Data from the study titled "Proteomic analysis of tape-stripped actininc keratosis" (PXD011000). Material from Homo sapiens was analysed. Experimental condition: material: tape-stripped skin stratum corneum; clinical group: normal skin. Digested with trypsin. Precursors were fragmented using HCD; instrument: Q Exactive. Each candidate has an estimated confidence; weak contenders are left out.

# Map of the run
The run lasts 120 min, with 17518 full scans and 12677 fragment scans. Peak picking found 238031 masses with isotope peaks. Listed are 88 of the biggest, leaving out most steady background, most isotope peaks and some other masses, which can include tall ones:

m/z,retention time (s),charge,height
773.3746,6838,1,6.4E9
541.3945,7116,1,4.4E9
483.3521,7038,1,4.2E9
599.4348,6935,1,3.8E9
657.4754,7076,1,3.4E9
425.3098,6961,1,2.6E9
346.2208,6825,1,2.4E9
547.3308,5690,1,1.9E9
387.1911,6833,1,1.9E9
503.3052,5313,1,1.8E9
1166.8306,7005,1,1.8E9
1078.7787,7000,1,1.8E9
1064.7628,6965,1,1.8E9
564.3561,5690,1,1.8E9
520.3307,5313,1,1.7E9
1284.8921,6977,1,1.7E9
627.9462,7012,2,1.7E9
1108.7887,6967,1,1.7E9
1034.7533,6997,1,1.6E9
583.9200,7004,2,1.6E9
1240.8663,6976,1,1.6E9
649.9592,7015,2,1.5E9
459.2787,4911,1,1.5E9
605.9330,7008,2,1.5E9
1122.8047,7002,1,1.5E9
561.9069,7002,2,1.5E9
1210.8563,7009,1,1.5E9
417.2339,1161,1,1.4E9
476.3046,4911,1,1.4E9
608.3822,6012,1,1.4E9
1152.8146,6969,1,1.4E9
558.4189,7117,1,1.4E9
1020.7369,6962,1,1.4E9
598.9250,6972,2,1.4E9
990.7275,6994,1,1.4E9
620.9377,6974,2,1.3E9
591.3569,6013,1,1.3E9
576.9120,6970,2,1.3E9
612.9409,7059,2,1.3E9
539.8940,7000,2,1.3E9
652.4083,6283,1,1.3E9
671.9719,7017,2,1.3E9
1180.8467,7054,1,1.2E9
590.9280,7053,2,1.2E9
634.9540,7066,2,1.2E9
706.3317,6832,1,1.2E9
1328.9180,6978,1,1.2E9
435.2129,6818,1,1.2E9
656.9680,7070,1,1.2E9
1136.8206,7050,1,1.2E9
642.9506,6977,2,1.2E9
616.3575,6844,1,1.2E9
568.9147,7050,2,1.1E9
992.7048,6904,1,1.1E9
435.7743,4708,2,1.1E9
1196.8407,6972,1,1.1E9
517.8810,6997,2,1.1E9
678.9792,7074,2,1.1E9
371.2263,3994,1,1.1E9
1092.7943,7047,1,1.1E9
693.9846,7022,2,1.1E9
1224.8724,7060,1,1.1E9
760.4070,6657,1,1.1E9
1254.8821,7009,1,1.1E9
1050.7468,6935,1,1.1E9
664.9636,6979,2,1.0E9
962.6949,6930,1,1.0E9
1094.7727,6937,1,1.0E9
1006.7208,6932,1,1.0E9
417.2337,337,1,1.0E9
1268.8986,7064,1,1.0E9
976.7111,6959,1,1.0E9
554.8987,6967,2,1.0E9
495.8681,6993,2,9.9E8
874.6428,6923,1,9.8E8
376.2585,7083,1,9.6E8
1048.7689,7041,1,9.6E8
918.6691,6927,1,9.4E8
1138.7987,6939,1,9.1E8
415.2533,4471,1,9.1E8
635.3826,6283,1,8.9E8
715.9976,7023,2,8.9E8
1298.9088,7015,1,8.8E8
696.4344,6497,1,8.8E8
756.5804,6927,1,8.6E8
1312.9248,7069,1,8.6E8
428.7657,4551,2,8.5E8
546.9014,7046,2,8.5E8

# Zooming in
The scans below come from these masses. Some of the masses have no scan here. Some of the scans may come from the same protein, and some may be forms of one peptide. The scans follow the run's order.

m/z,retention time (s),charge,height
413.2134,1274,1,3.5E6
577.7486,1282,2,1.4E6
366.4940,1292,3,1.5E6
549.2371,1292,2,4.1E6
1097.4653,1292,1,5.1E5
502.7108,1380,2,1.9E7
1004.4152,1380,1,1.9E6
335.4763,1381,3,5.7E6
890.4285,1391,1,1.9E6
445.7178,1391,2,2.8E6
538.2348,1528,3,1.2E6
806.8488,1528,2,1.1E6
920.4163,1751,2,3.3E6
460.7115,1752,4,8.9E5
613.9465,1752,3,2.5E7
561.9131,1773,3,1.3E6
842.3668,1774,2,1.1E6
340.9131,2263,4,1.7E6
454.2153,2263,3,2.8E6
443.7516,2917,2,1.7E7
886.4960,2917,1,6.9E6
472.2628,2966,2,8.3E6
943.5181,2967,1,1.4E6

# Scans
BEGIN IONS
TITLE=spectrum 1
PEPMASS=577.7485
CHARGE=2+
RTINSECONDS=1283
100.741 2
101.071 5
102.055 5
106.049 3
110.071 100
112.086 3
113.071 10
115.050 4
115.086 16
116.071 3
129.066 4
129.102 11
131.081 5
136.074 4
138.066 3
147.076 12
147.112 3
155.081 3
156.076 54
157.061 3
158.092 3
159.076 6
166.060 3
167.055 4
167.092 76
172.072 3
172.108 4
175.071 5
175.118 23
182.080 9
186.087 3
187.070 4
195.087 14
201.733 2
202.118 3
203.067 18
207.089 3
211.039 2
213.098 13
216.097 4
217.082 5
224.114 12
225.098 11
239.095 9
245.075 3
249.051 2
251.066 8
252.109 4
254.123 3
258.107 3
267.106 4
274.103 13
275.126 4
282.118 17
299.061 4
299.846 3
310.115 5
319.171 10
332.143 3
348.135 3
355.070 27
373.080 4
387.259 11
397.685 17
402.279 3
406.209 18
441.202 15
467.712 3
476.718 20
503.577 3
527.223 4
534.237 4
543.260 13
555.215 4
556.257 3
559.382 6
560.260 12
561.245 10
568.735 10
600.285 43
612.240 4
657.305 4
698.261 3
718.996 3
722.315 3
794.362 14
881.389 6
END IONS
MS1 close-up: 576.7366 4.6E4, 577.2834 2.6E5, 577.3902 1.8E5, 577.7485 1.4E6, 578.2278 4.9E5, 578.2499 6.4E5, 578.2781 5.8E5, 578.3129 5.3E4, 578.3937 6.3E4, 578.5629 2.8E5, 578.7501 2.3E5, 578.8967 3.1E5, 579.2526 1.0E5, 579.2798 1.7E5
Proposed peptide: SDASH(cam)GHSGSR
Estimated confidence: 75%
Protein: Filaggrin (FLG, P20930), if the peptide is right
Explained peaks:
110.071 → immonium H
112.086 → immonium R-NH3
131.081 → int AS-CO
158.092 → y(1)-NH3
159.076 → int AS
167.092 → int GH-CO
175.071 → a(2)
175.118 → y(1)
187.070 → int DA
195.087 → int GH
203.067 → b(2)
207.089 → int HS-H2O
224.114 → int H(cam)G-CO
225.098 → int HS
252.109 → int H(cam)G
254.123 → int SH(cam)-CO
274.103 → b(3)
282.118 → int SH(cam)
319.171 → y(3)
397.685 → y(7)(2+)
406.209 → y(4)
441.202 → y(8)(2+)
467.712 → y(9)-H2O(2+)
476.718 → y(9)(2+)
527.223 → a(5)
534.237 → y(10)(2+)
543.260 → y(5)
555.215 → b(5)
568.735 → prec-H2O(2+)
600.285 → y(6)
612.240 → b(6)
794.362 → y(7)
881.389 → y(8)

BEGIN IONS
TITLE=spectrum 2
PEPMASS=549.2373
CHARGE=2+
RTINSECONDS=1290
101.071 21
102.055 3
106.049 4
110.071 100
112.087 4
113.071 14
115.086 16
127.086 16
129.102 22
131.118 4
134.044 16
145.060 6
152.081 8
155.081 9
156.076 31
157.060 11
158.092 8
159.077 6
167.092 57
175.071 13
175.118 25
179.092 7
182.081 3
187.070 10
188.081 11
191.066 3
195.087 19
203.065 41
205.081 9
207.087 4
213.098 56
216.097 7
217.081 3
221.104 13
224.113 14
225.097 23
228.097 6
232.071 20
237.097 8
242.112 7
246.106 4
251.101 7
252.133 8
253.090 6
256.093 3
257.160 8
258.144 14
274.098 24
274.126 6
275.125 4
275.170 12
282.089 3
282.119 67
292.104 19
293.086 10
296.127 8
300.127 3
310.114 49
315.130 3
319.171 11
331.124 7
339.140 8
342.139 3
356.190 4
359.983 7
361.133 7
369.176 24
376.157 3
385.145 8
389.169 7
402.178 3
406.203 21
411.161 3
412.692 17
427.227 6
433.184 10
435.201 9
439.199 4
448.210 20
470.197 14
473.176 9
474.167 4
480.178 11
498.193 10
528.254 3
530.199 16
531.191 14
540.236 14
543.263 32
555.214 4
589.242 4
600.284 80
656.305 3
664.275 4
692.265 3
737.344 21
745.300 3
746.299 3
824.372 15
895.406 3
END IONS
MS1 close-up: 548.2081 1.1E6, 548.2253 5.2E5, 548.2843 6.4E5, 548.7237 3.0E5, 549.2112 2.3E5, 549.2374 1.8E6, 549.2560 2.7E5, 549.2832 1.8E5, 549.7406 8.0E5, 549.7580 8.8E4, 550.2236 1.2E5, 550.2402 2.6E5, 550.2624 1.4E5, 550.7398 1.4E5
Proposed peptide: SDASHGHSGSR
Estimated confidence: 99%
Protein: Filaggrin (FLG, P20930)
Explained peaks:
110.071 → immonium H
112.087 → immonium R-NH3
158.092 → y(1)-NH3
175.071 → a(2)
175.118 → y(1)
203.065 → b(2)
246.106 → a(3)
256.093 → b(3)-H2O
274.098 → b(3)
282.119 → int SHG
319.171 → y(3)
339.140 → int GHSG
361.133 → b(4)
369.176 → y(7)(2+)
406.203 → y(4)
411.161 → int DASH
412.692 → y(8)(2+)
439.199 → y(9)-H2O(2+)
448.210 → y(9)(2+)
470.197 → a(5)
480.178 → b(5)-H2O
498.193 → b(5)
540.236 → prec-H2O(2+)
543.263 → y(5)
555.214 → b(6)
600.284 → y(6)
664.275 → a(7)
692.265 → b(7)
737.344 → y(7)
824.372 → y(8)
895.406 → y(9)

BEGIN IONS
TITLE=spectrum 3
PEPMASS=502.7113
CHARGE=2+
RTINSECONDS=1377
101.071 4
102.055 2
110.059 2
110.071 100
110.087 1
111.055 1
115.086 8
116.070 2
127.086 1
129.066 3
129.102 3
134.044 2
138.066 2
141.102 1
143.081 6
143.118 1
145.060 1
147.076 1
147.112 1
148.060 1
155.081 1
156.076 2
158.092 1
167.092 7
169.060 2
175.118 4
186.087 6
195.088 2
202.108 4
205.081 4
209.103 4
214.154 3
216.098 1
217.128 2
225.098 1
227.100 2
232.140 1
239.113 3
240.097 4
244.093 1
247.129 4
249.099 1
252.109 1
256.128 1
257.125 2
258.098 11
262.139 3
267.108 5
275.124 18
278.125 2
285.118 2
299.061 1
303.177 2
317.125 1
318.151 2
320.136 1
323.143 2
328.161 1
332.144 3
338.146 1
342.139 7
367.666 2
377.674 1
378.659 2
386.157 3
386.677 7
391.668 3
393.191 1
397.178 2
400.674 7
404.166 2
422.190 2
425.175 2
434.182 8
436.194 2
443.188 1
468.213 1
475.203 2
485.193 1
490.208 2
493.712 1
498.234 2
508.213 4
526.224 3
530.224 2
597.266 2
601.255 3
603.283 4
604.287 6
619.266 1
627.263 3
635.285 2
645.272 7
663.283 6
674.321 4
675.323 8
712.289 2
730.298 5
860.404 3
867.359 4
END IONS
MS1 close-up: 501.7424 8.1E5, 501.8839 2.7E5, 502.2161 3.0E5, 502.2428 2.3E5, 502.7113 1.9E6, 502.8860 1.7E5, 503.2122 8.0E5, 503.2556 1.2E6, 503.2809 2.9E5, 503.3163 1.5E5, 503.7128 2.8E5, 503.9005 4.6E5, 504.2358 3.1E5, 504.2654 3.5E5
Proposed peptide: HHEASTHAD
Estimated confidence: 99%
Protein: Filaggrin (FLG, P20930)
Explained peaks:
102.055 → immonium E
110.071 → immonium H
134.044 → y(1)
205.081 → y(2)
209.103 → int HA
239.113 → int TH
247.129 → a(2)
249.099 → int HE-H2O
267.108 → int HE
275.124 → b(2)
320.136 → int HEA-H2O
323.143 → b(6)-H2O(2+)
332.144 → b(6)(2+)
338.146 → int HEA
342.139 → y(3)
386.157 → b(3)-H2O
391.668 → b(7)-H2O(2+)
400.674 → b(7)(2+)
404.166 → b(3)
425.175 → y(4)-H2O
434.182 → y(8)(2+)
436.194 → b(8)(2+)
443.188 → y(4)
475.203 → b(4)
530.224 → y(5)
601.255 → y(6)
635.285 → a(6)
645.272 → b(6)-H2O
663.283 → b(6)
712.289 → y(7)-H2O
730.298 → y(7)
867.359 → y(8)

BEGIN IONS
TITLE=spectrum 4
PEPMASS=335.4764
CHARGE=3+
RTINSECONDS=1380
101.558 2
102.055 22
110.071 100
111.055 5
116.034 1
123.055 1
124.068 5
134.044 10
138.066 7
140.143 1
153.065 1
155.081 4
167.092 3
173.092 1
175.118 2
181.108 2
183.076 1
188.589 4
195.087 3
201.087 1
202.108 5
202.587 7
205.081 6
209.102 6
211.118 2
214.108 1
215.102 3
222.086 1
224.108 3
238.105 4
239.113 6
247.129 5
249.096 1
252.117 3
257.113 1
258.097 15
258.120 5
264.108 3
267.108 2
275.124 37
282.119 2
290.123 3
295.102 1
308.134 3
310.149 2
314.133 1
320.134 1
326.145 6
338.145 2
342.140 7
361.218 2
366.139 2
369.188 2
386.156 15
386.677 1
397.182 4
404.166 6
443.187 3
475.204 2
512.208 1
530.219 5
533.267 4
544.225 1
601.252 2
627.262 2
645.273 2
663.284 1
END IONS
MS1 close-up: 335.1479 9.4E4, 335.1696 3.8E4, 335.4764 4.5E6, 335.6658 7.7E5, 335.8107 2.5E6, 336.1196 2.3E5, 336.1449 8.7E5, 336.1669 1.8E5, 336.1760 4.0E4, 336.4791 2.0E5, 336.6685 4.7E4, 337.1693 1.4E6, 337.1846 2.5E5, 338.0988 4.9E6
The same neutral mass as scan 3, in a different charge state and at about the same time. Recurring here: that scan's b(4), b(6), y(1), y(2), y(3), y(4), y(5) and y(6).
Proposed peptide: HHEASTHAD
Estimated confidence: 99%
Protein: Filaggrin (FLG, P20930)
Explained peaks:
102.055 → immonium E
110.071 → immonium H
116.034 → y(1)-H2O
134.044 → y(1)
138.066 → b(2)(2+)
173.092 → int EA-CO
181.108 → int HA-CO
183.076 → int EA-H2O
201.087 → int EA
202.587 → b(3)(2+)
205.081 → y(2)
209.102 → int HA
211.118 → int TH-CO
238.105 → b(4)(2+)
239.113 → int TH
247.129 → a(2)
249.096 → int HE-H2O
257.113 → b(2)-H2O
267.108 → int HE
275.124 → b(2)
308.134 → int STH-H2O
310.149 → int THA
320.134 → int HEA-H2O
326.145 → int STH
338.145 → int HEA
342.140 → y(3)
386.156 → b(3)-H2O
397.182 → int ASTH
404.166 → b(3)
443.187 → y(4)
475.204 → b(4)
512.208 → y(5)-H2O
530.219 → y(5)
544.225 → b(5)-H2O
601.252 → y(6)
645.273 → b(6)-H2O
663.284 → b(6)

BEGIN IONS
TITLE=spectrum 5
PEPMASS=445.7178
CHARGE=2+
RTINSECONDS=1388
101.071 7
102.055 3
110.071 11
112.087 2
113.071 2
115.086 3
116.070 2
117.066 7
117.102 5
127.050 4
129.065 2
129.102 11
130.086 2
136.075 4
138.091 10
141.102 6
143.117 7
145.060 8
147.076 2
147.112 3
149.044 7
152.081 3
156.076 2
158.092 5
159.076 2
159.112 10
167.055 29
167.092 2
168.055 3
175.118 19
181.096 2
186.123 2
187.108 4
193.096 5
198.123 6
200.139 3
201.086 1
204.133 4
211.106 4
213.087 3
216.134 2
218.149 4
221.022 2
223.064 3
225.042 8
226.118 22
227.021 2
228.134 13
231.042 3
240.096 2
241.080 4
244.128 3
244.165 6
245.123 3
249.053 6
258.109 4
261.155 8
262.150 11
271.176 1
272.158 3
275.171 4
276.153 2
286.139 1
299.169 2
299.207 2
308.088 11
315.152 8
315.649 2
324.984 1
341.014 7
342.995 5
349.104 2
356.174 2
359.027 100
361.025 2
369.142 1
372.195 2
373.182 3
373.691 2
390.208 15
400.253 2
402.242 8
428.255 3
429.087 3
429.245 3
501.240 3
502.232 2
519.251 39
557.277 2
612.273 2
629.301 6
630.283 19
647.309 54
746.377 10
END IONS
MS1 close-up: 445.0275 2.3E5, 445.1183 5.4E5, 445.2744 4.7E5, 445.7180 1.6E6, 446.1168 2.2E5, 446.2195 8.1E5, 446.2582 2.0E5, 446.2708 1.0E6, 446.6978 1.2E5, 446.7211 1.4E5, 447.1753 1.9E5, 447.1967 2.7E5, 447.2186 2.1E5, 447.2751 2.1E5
Proposed peptide: GSVQEQSR
Estimated confidence: 99%
Protein: Filaggrin (FLG, P20930)
Explained peaks:
101.071 → immonium Q
102.055 → immonium E
112.087 → immonium R-NH3
117.066 → a(2)
127.050 → b(2)-H2O
145.060 → b(2)
158.092 → y(1)-NH3
175.118 → y(1)
216.134 → a(3)
226.118 → b(3)-H2O
244.128 → b(3)
245.123 → y(2)-NH3
262.150 → y(2)
315.152 → y(5)-H2O(2+)
372.195 → y(3)-H2O
373.182 → y(3)-NH3
373.691 → y(6)(2+)
390.208 → y(3)
501.240 → y(4)-H2O
519.251 → y(4)
630.283 → y(5)-NH3
647.309 → y(5)
746.377 → y(6)

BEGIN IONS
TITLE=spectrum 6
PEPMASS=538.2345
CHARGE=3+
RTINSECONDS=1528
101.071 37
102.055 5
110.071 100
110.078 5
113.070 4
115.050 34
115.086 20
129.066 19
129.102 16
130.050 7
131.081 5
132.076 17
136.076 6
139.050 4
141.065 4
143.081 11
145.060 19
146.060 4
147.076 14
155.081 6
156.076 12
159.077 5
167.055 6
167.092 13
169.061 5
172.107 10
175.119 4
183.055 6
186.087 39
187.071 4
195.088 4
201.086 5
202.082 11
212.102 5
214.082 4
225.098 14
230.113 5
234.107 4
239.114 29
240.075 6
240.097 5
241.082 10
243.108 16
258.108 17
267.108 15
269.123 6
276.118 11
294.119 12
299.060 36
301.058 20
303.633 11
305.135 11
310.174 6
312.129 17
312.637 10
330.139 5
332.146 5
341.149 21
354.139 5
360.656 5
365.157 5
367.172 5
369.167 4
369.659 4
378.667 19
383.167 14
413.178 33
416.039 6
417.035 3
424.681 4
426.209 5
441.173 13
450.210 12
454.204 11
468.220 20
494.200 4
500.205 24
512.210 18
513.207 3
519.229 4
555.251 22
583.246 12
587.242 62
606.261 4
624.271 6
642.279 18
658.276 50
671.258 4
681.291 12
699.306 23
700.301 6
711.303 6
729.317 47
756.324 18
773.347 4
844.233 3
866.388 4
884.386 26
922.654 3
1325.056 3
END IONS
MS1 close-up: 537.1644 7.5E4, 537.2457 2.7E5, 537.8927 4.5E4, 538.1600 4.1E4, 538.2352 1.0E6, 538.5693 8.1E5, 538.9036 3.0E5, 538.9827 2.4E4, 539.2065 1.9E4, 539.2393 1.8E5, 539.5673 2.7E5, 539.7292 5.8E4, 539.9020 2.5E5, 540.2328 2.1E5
Proposed peptide: HTQTSSGGQAASSHEQ
Estimated confidence: 99%
Protein: Filaggrin (FLG, P20930)
Explained peaks:
101.071 → immonium Q
102.055 → immonium E
110.071 → immonium H
115.050 → int GG
115.086 → int AA-CO
129.066 → y(1)-H2O
130.050 → y(1)-NH3
131.081 → int AS-CO
141.065 → int AS-H2O
143.081 → int AA
145.060 → int SG
147.076 → y(1)
159.077 → int AS
186.087 → int GQ
202.082 → int SGG
212.102 → int TQ-H2O
225.098 → int SH
230.113 → int TQ
239.114 → b(2)
243.108 → int GGQ
258.108 → y(2)-H2O
267.108 → int HE
269.123 → b(5)-H2O(2+)
276.118 → y(2)
294.119 → y(5)(2+)
312.129 → int SSH
312.637 → b(6)-H2O(2+)
330.139 → int SGGQ
341.149 → b(7)-H2O(2+)
354.139 → int SHE
365.157 → y(7)(2+)
367.172 → b(3)
369.659 → b(8)-H2O(2+)
378.667 → b(8)(2+)
383.167 → int ASSH
413.178 → y(3)
441.173 → int SSHE
450.210 → b(4)-H2O
468.220 → b(4)
500.205 → y(4)
555.251 → b(5)
587.242 → y(5)
624.271 → b(6)-H2O
642.279 → b(6)
658.276 → y(6)
681.291 → b(7)-H2O
699.306 → b(7)
711.303 → y(7)-H2O
729.317 → y(7)
756.324 → b(8)
884.386 → b(9)

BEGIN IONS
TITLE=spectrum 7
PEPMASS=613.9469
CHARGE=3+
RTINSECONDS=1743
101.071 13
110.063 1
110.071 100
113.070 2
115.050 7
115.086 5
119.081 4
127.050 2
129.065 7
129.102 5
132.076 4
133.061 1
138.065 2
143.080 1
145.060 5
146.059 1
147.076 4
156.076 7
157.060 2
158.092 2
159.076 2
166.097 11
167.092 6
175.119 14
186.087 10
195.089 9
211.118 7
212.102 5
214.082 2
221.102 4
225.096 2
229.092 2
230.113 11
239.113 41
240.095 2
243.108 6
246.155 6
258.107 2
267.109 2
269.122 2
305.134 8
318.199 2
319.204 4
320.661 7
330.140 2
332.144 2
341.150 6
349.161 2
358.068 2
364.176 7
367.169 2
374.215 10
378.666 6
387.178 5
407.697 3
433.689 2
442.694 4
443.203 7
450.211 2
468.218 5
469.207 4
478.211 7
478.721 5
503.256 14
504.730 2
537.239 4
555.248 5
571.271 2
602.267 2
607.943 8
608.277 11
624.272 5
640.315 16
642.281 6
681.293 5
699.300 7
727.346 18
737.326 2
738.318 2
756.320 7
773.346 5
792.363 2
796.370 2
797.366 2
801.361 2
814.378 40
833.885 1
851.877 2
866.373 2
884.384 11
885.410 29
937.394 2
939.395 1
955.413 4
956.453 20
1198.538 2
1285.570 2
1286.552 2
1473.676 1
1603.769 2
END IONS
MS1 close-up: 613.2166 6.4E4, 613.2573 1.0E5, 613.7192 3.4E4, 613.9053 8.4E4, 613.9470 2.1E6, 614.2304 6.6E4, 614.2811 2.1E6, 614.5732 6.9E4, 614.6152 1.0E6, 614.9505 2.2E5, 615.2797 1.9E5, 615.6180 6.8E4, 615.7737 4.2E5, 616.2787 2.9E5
Against scan 6, the neutral mass is about 227.14 Da heavier. Shared peaks include scan 6's b(3), b(4), b(5), b(6), b(7), b(8), b(8)(2+) and b(9). Moved by the same mass: that scan's y(1) to 374.215 (y(3) here), y(2) to 503.256 (y(4) here), y(3) to 640.315 (y(5) here), y(4) to 727.346 (y(6) here), y(5) to 814.378 (y(7) here).
Proposed peptide: HTQTSSGGQAASSHEQAR
Estimated confidence: 99%
Protein: Filaggrin (FLG, P20930)
Explained peaks:
101.071 → immonium Q
110.071 → immonium H
115.050 → int GG
115.086 → int AA-CO
127.050 → int SG-H2O
143.080 → int AA
145.060 → int SG
158.092 → y(1)-NH3
159.076 → int AS
175.119 → y(1)
186.087 → int GQ
211.118 → a(2)
212.102 → int TQ-H2O
221.102 → b(2)-H2O
225.096 → int SH
230.113 → int TQ
239.113 → b(2)
240.095 → int EQ-H2O
243.108 → int GGQ
246.155 → y(2)
258.107 → int EQ
267.109 → int HE
269.122 → b(5)-H2O(2+)
320.661 → y(5)(2+)
330.140 → int SGGQ
341.150 → b(7)-H2O(2+)
349.161 → b(3)-H2O
364.176 → y(6)(2+)
367.169 → b(3)
374.215 → y(3)
378.666 → b(8)(2+)
407.697 → y(7)(2+)
433.689 → b(9)-H2O(2+)
442.694 → b(9)(2+)
443.203 → y(8)(2+)
450.211 → b(4)-H2O
468.218 → b(4)
469.207 → b(10)-H2O(2+)
478.211 → b(10)(2+)
478.721 → y(9)(2+)
503.256 → y(4)
504.730 → b(11)-H2O(2+)
537.239 → b(5)-H2O
555.248 → b(5)
571.271 → y(11)(2+)
607.943 → prec-H2O(3+)
608.277 → prec-NH3(3+)
624.272 → b(6)-H2O
640.315 → y(5)
642.281 → b(6)
681.293 → b(7)-H2O
699.300 → b(7)
727.346 → y(6)
737.326 → y(15)(2+)
738.318 → b(8)-H2O
756.320 → b(8)
792.363 → y(16)-H2O(2+)
796.370 → y(7)-H2O
797.366 → y(7)-NH3
801.361 → y(16)(2+)
814.378 → y(7)
851.877 → y(17)(2+)
866.373 → b(9)-H2O
884.384 → b(9)
885.410 → y(8)
937.394 → b(10)-H2O
955.413 → b(10)
956.453 → y(9)
1198.538 → y(12)
1285.570 → y(13)
1473.676 → y(15)

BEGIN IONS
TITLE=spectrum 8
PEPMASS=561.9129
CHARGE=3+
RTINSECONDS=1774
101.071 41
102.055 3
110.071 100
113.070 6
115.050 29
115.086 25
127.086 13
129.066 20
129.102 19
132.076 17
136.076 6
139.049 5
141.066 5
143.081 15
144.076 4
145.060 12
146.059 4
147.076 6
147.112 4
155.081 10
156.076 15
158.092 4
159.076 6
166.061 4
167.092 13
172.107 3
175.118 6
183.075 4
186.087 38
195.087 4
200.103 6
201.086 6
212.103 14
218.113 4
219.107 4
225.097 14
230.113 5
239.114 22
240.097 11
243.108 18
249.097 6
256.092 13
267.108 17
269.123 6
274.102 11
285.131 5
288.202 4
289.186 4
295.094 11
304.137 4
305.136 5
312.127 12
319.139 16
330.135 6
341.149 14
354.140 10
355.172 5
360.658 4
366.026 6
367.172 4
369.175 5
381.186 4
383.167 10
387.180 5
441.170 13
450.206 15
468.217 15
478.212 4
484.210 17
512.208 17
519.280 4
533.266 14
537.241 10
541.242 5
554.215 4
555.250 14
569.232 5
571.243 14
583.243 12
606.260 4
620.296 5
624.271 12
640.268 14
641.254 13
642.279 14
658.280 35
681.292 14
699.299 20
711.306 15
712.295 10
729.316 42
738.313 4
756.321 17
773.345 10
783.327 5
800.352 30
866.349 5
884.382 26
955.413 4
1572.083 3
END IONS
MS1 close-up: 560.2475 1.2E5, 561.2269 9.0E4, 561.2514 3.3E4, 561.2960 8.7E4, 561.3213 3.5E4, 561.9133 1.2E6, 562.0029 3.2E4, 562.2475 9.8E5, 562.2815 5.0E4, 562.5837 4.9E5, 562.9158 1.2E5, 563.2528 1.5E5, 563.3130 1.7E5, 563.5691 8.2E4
Compared with scan 6, this peptide measures about 71.04 Da heavier. Shared peaks include that scan's b(2), b(3), b(4), b(5), b(6), b(7), b(8) and b(9). Moved by the same mass: that scan's y(1) to 218.113 (y(2) here), y(3) to 484.210 (y(4) here), y(4) to 571.243 (y(5) here), y(5) to 658.280 (y(6) here), y(6) to 729.316 (y(7) here).
Proposed peptide: HTQTSSGGQAASSHEQA
Estimated confidence: 99%
Protein: Filaggrin (FLG, P20930)
Explained peaks:
101.071 → immonium Q
102.055 → immonium E
110.071 → immonium H
115.050 → int GG
115.086 → int AA-CO
141.066 → int AS-H2O
143.081 → int AA
145.060 → int SG
158.092 → int GQ-CO
159.076 → int AS
186.087 → int GQ
200.103 → y(2)-H2O
201.086 → y(2)-NH3
212.103 → int TQ-H2O
218.113 → y(2)
225.097 → int SH
230.113 → int TQ
239.114 → b(2)
243.108 → int GGQ
249.097 → int HE-H2O
267.108 → int HE
269.123 → b(5)-H2O(2+)
312.127 → int SSH
330.135 → y(3)-NH3
341.149 → b(7)-H2O(2+)
354.140 → int SHE
367.172 → b(3)
383.167 → int ASSH
441.170 → int SSHE
450.206 → b(4)-H2O
468.217 → b(4)
478.212 → b(10)(2+)
484.210 → y(4)
537.241 → b(5)-H2O
554.215 → y(5)-NH3
555.250 → b(5)
571.243 → y(5)
624.271 → b(6)-H2O
640.268 → y(6)-H2O
641.254 → y(6)-NH3
642.279 → b(6)
658.280 → y(6)
681.292 → b(7)-H2O
699.299 → b(7)
711.306 → y(7)-H2O
712.295 → y(7)-NH3
729.316 → y(7)
738.313 → b(8)-H2O
756.321 → b(8)
783.327 → y(8)-NH3
800.352 → y(8)
884.382 → b(9)
955.413 → b(10)

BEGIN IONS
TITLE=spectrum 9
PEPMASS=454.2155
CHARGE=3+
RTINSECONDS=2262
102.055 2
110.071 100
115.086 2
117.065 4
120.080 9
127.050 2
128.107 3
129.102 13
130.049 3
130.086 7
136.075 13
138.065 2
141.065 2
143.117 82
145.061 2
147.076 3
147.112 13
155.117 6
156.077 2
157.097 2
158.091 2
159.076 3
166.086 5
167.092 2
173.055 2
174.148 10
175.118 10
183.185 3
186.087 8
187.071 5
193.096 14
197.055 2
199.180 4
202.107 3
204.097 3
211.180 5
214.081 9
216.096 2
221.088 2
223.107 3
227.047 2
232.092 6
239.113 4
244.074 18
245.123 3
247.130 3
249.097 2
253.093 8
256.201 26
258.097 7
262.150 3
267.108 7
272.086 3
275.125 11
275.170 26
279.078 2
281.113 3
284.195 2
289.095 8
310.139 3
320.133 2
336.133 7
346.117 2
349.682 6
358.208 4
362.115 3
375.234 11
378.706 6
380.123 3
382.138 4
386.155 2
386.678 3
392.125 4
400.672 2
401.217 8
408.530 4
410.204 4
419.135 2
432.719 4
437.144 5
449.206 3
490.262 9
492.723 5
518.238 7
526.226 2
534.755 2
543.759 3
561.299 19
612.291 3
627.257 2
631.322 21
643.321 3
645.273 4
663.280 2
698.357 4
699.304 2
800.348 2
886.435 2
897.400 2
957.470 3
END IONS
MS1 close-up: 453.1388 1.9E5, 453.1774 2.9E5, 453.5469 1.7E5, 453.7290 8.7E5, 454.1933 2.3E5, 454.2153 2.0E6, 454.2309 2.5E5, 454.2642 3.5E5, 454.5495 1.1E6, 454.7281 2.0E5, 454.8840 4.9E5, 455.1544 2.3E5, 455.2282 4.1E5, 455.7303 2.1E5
Relative to scan 3, this peptide measures about 356.22 Da heavier. Recurring here: that scan's b(2), b(6) and b(7)(2+). Shifted by that mass: that scan's y(1) to 490.262 (y(4) here), y(2) to 561.299 (y(5) here), y(3) to 698.357 (y(6) here), y(5) to 886.435 (y(8) here), y(6) to 957.470 (y(9) here).
Proposed peptide: HHEASTHADISR
Estimated confidence: 99%
Protein: Filaggrin (FLG, P20930)
Explained peaks:
102.055 → immonium E
110.071 → immonium H
138.065 → b(2)(2+)
158.091 → y(1)-NH3
175.118 → y(1)
245.123 → y(2)-NH3
247.130 → a(2)
262.150 → y(2)
275.125 → b(2)
349.682 → y(6)(2+)
358.208 → y(3)-NH3
375.234 → y(3)
386.155 → b(3)-H2O
400.672 → b(7)(2+)
408.530 → y(11)(3+)
490.262 → y(4)
534.755 → y(10)-H2O(2+)
543.759 → y(10)(2+)
561.299 → y(5)
612.291 → y(11)(2+)
645.273 → b(6)-H2O
663.280 → b(6)
698.357 → y(6)
800.348 → b(7)
886.435 → y(8)
957.470 → y(9)

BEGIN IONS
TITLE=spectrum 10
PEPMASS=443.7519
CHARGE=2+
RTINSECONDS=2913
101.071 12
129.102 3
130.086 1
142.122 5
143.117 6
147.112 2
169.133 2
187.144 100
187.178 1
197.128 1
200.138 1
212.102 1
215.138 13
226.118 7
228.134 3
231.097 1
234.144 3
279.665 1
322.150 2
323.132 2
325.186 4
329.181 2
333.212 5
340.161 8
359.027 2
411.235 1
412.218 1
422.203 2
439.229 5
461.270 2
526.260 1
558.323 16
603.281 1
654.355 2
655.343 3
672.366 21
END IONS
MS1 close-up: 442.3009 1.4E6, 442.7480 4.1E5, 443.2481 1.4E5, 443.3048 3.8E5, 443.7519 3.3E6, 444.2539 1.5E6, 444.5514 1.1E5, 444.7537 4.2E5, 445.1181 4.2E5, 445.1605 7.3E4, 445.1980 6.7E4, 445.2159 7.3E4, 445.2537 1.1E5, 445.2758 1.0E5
Proposed peptide: TINPQVSK
Estimated confidence: 99%
Protein: Mammaglobin-A (SCGB2A2, Q13296)
Explained peaks:
101.071 → immonium Q
129.102 → y(1)-H2O
130.086 → y(1)-NH3
147.112 → y(1)
187.144 → a(2)
197.128 → b(2)-H2O
200.138 → int IN-CO
212.102 → int NP
215.138 → b(2)
226.118 → int PQ
228.134 → int IN
234.144 → y(2)
279.665 → y(5)(2+)
325.186 → int INP
329.181 → b(3)
333.212 → y(3)
340.161 → int NPQ
412.218 → int PQVS
439.229 → int NPQV
461.270 → y(4)
558.323 → y(5)
654.355 → y(6)-H2O
655.343 → y(6)-NH3
672.366 → y(6)

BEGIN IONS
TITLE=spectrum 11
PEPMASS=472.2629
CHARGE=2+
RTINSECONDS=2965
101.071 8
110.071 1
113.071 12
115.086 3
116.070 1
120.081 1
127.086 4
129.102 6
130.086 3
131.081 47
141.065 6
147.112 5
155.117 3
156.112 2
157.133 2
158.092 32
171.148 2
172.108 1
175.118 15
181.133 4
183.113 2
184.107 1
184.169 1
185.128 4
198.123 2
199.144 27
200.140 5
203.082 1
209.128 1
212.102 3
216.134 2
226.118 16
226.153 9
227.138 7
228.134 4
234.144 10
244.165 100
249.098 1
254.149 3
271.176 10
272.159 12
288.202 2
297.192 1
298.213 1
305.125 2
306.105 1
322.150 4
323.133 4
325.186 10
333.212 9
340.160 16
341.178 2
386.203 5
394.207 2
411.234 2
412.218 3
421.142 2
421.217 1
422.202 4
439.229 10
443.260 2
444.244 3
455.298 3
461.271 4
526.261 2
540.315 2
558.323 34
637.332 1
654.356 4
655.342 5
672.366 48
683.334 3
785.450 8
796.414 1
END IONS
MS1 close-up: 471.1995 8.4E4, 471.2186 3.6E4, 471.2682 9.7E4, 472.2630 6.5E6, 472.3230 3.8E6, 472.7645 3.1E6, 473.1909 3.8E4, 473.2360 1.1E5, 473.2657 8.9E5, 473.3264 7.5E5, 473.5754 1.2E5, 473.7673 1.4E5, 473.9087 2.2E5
Compared with scan 10, this peptide measures about 57.02 Da heavier. Recurring here: that scan's y(1), y(2), y(3), y(4), y(5) and y(6). Shifted by that mass: scan 10's b(2) to 272.159, b(3) to 386.203.
Proposed peptide: (cam)-TINPQVSK
Estimated confidence: 85%
Protein: Mammaglobin-A (SCGB2A2, Q13296)
Explained peaks:
101.071 → immonium Q
129.102 → y(1)-H2O
130.086 → y(1)-NH3
131.081 → a(1)
147.112 → y(1)
184.107 → int NP-CO
198.123 → int PQ-CO
200.140 → int IN-CO
212.102 → int NP
216.134 → y(2)-H2O
226.118 → int PQ
228.134 → int IN
234.144 → y(2)
244.165 → a(2)
254.149 → b(2)-H2O
272.159 → b(2)
325.186 → int INP
333.212 → y(3)
340.160 → int NPQ
386.203 → b(3)
412.218 → int PQVS
439.229 → int NPQV
443.260 → y(4)-H2O
444.244 → y(4)-NH3
461.271 → y(4)
540.315 → y(5)-H2O
558.323 → y(5)
654.356 → y(6)-H2O
655.342 → y(6)-NH3
672.366 → y(6)
785.450 → y(7)

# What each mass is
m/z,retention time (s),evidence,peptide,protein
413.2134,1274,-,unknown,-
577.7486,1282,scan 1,SDASH(cam)GHSGSR (uncertain),"FLG, if the peptide is right"
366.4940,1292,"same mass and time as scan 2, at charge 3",SDASHGHSGSR,FLG
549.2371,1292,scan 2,SDASHGHSGSR,FLG
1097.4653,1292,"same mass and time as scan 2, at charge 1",SDASHGHSGSR,FLG
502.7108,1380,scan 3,HHEASTHAD,FLG
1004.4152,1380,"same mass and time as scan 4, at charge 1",HHEASTHAD,FLG
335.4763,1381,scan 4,HHEASTHAD,FLG
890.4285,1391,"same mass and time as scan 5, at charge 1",GSVQEQSR,FLG
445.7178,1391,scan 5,GSVQEQSR,FLG
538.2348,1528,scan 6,HTQTSSGGQAASSHEQ,FLG
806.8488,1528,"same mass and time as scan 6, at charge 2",HTQTSSGGQAASSHEQ,FLG
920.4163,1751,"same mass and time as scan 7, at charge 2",HTQTSSGGQAASSHEQAR,FLG
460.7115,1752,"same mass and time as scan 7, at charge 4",HTQTSSGGQAASSHEQAR,FLG
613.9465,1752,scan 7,HTQTSSGGQAASSHEQAR,FLG
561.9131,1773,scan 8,HTQTSSGGQAASSHEQA,FLG
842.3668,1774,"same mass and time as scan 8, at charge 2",HTQTSSGGQAASSHEQA,FLG
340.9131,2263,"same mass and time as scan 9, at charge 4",HHEASTHADISR,FLG
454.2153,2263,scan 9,HHEASTHADISR,FLG
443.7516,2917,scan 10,TINPQVSK,SCGB2A2
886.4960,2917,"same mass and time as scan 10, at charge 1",TINPQVSK,SCGB2A2
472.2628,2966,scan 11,(cam)-TINPQVSK,SCGB2A2
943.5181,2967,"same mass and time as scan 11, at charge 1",(cam)-TINPQVSK,SCGB2A2

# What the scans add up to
- Scans 2, 3, 4, 5, 6, 7, 8 and 9: 7 peptides of Filaggrin (FLG, P20930). These scans cover residues 2501-2511, 2630-2647, 2858-2869 and 3241-3248 of its 4061 residues. Scan 1 may belong here too.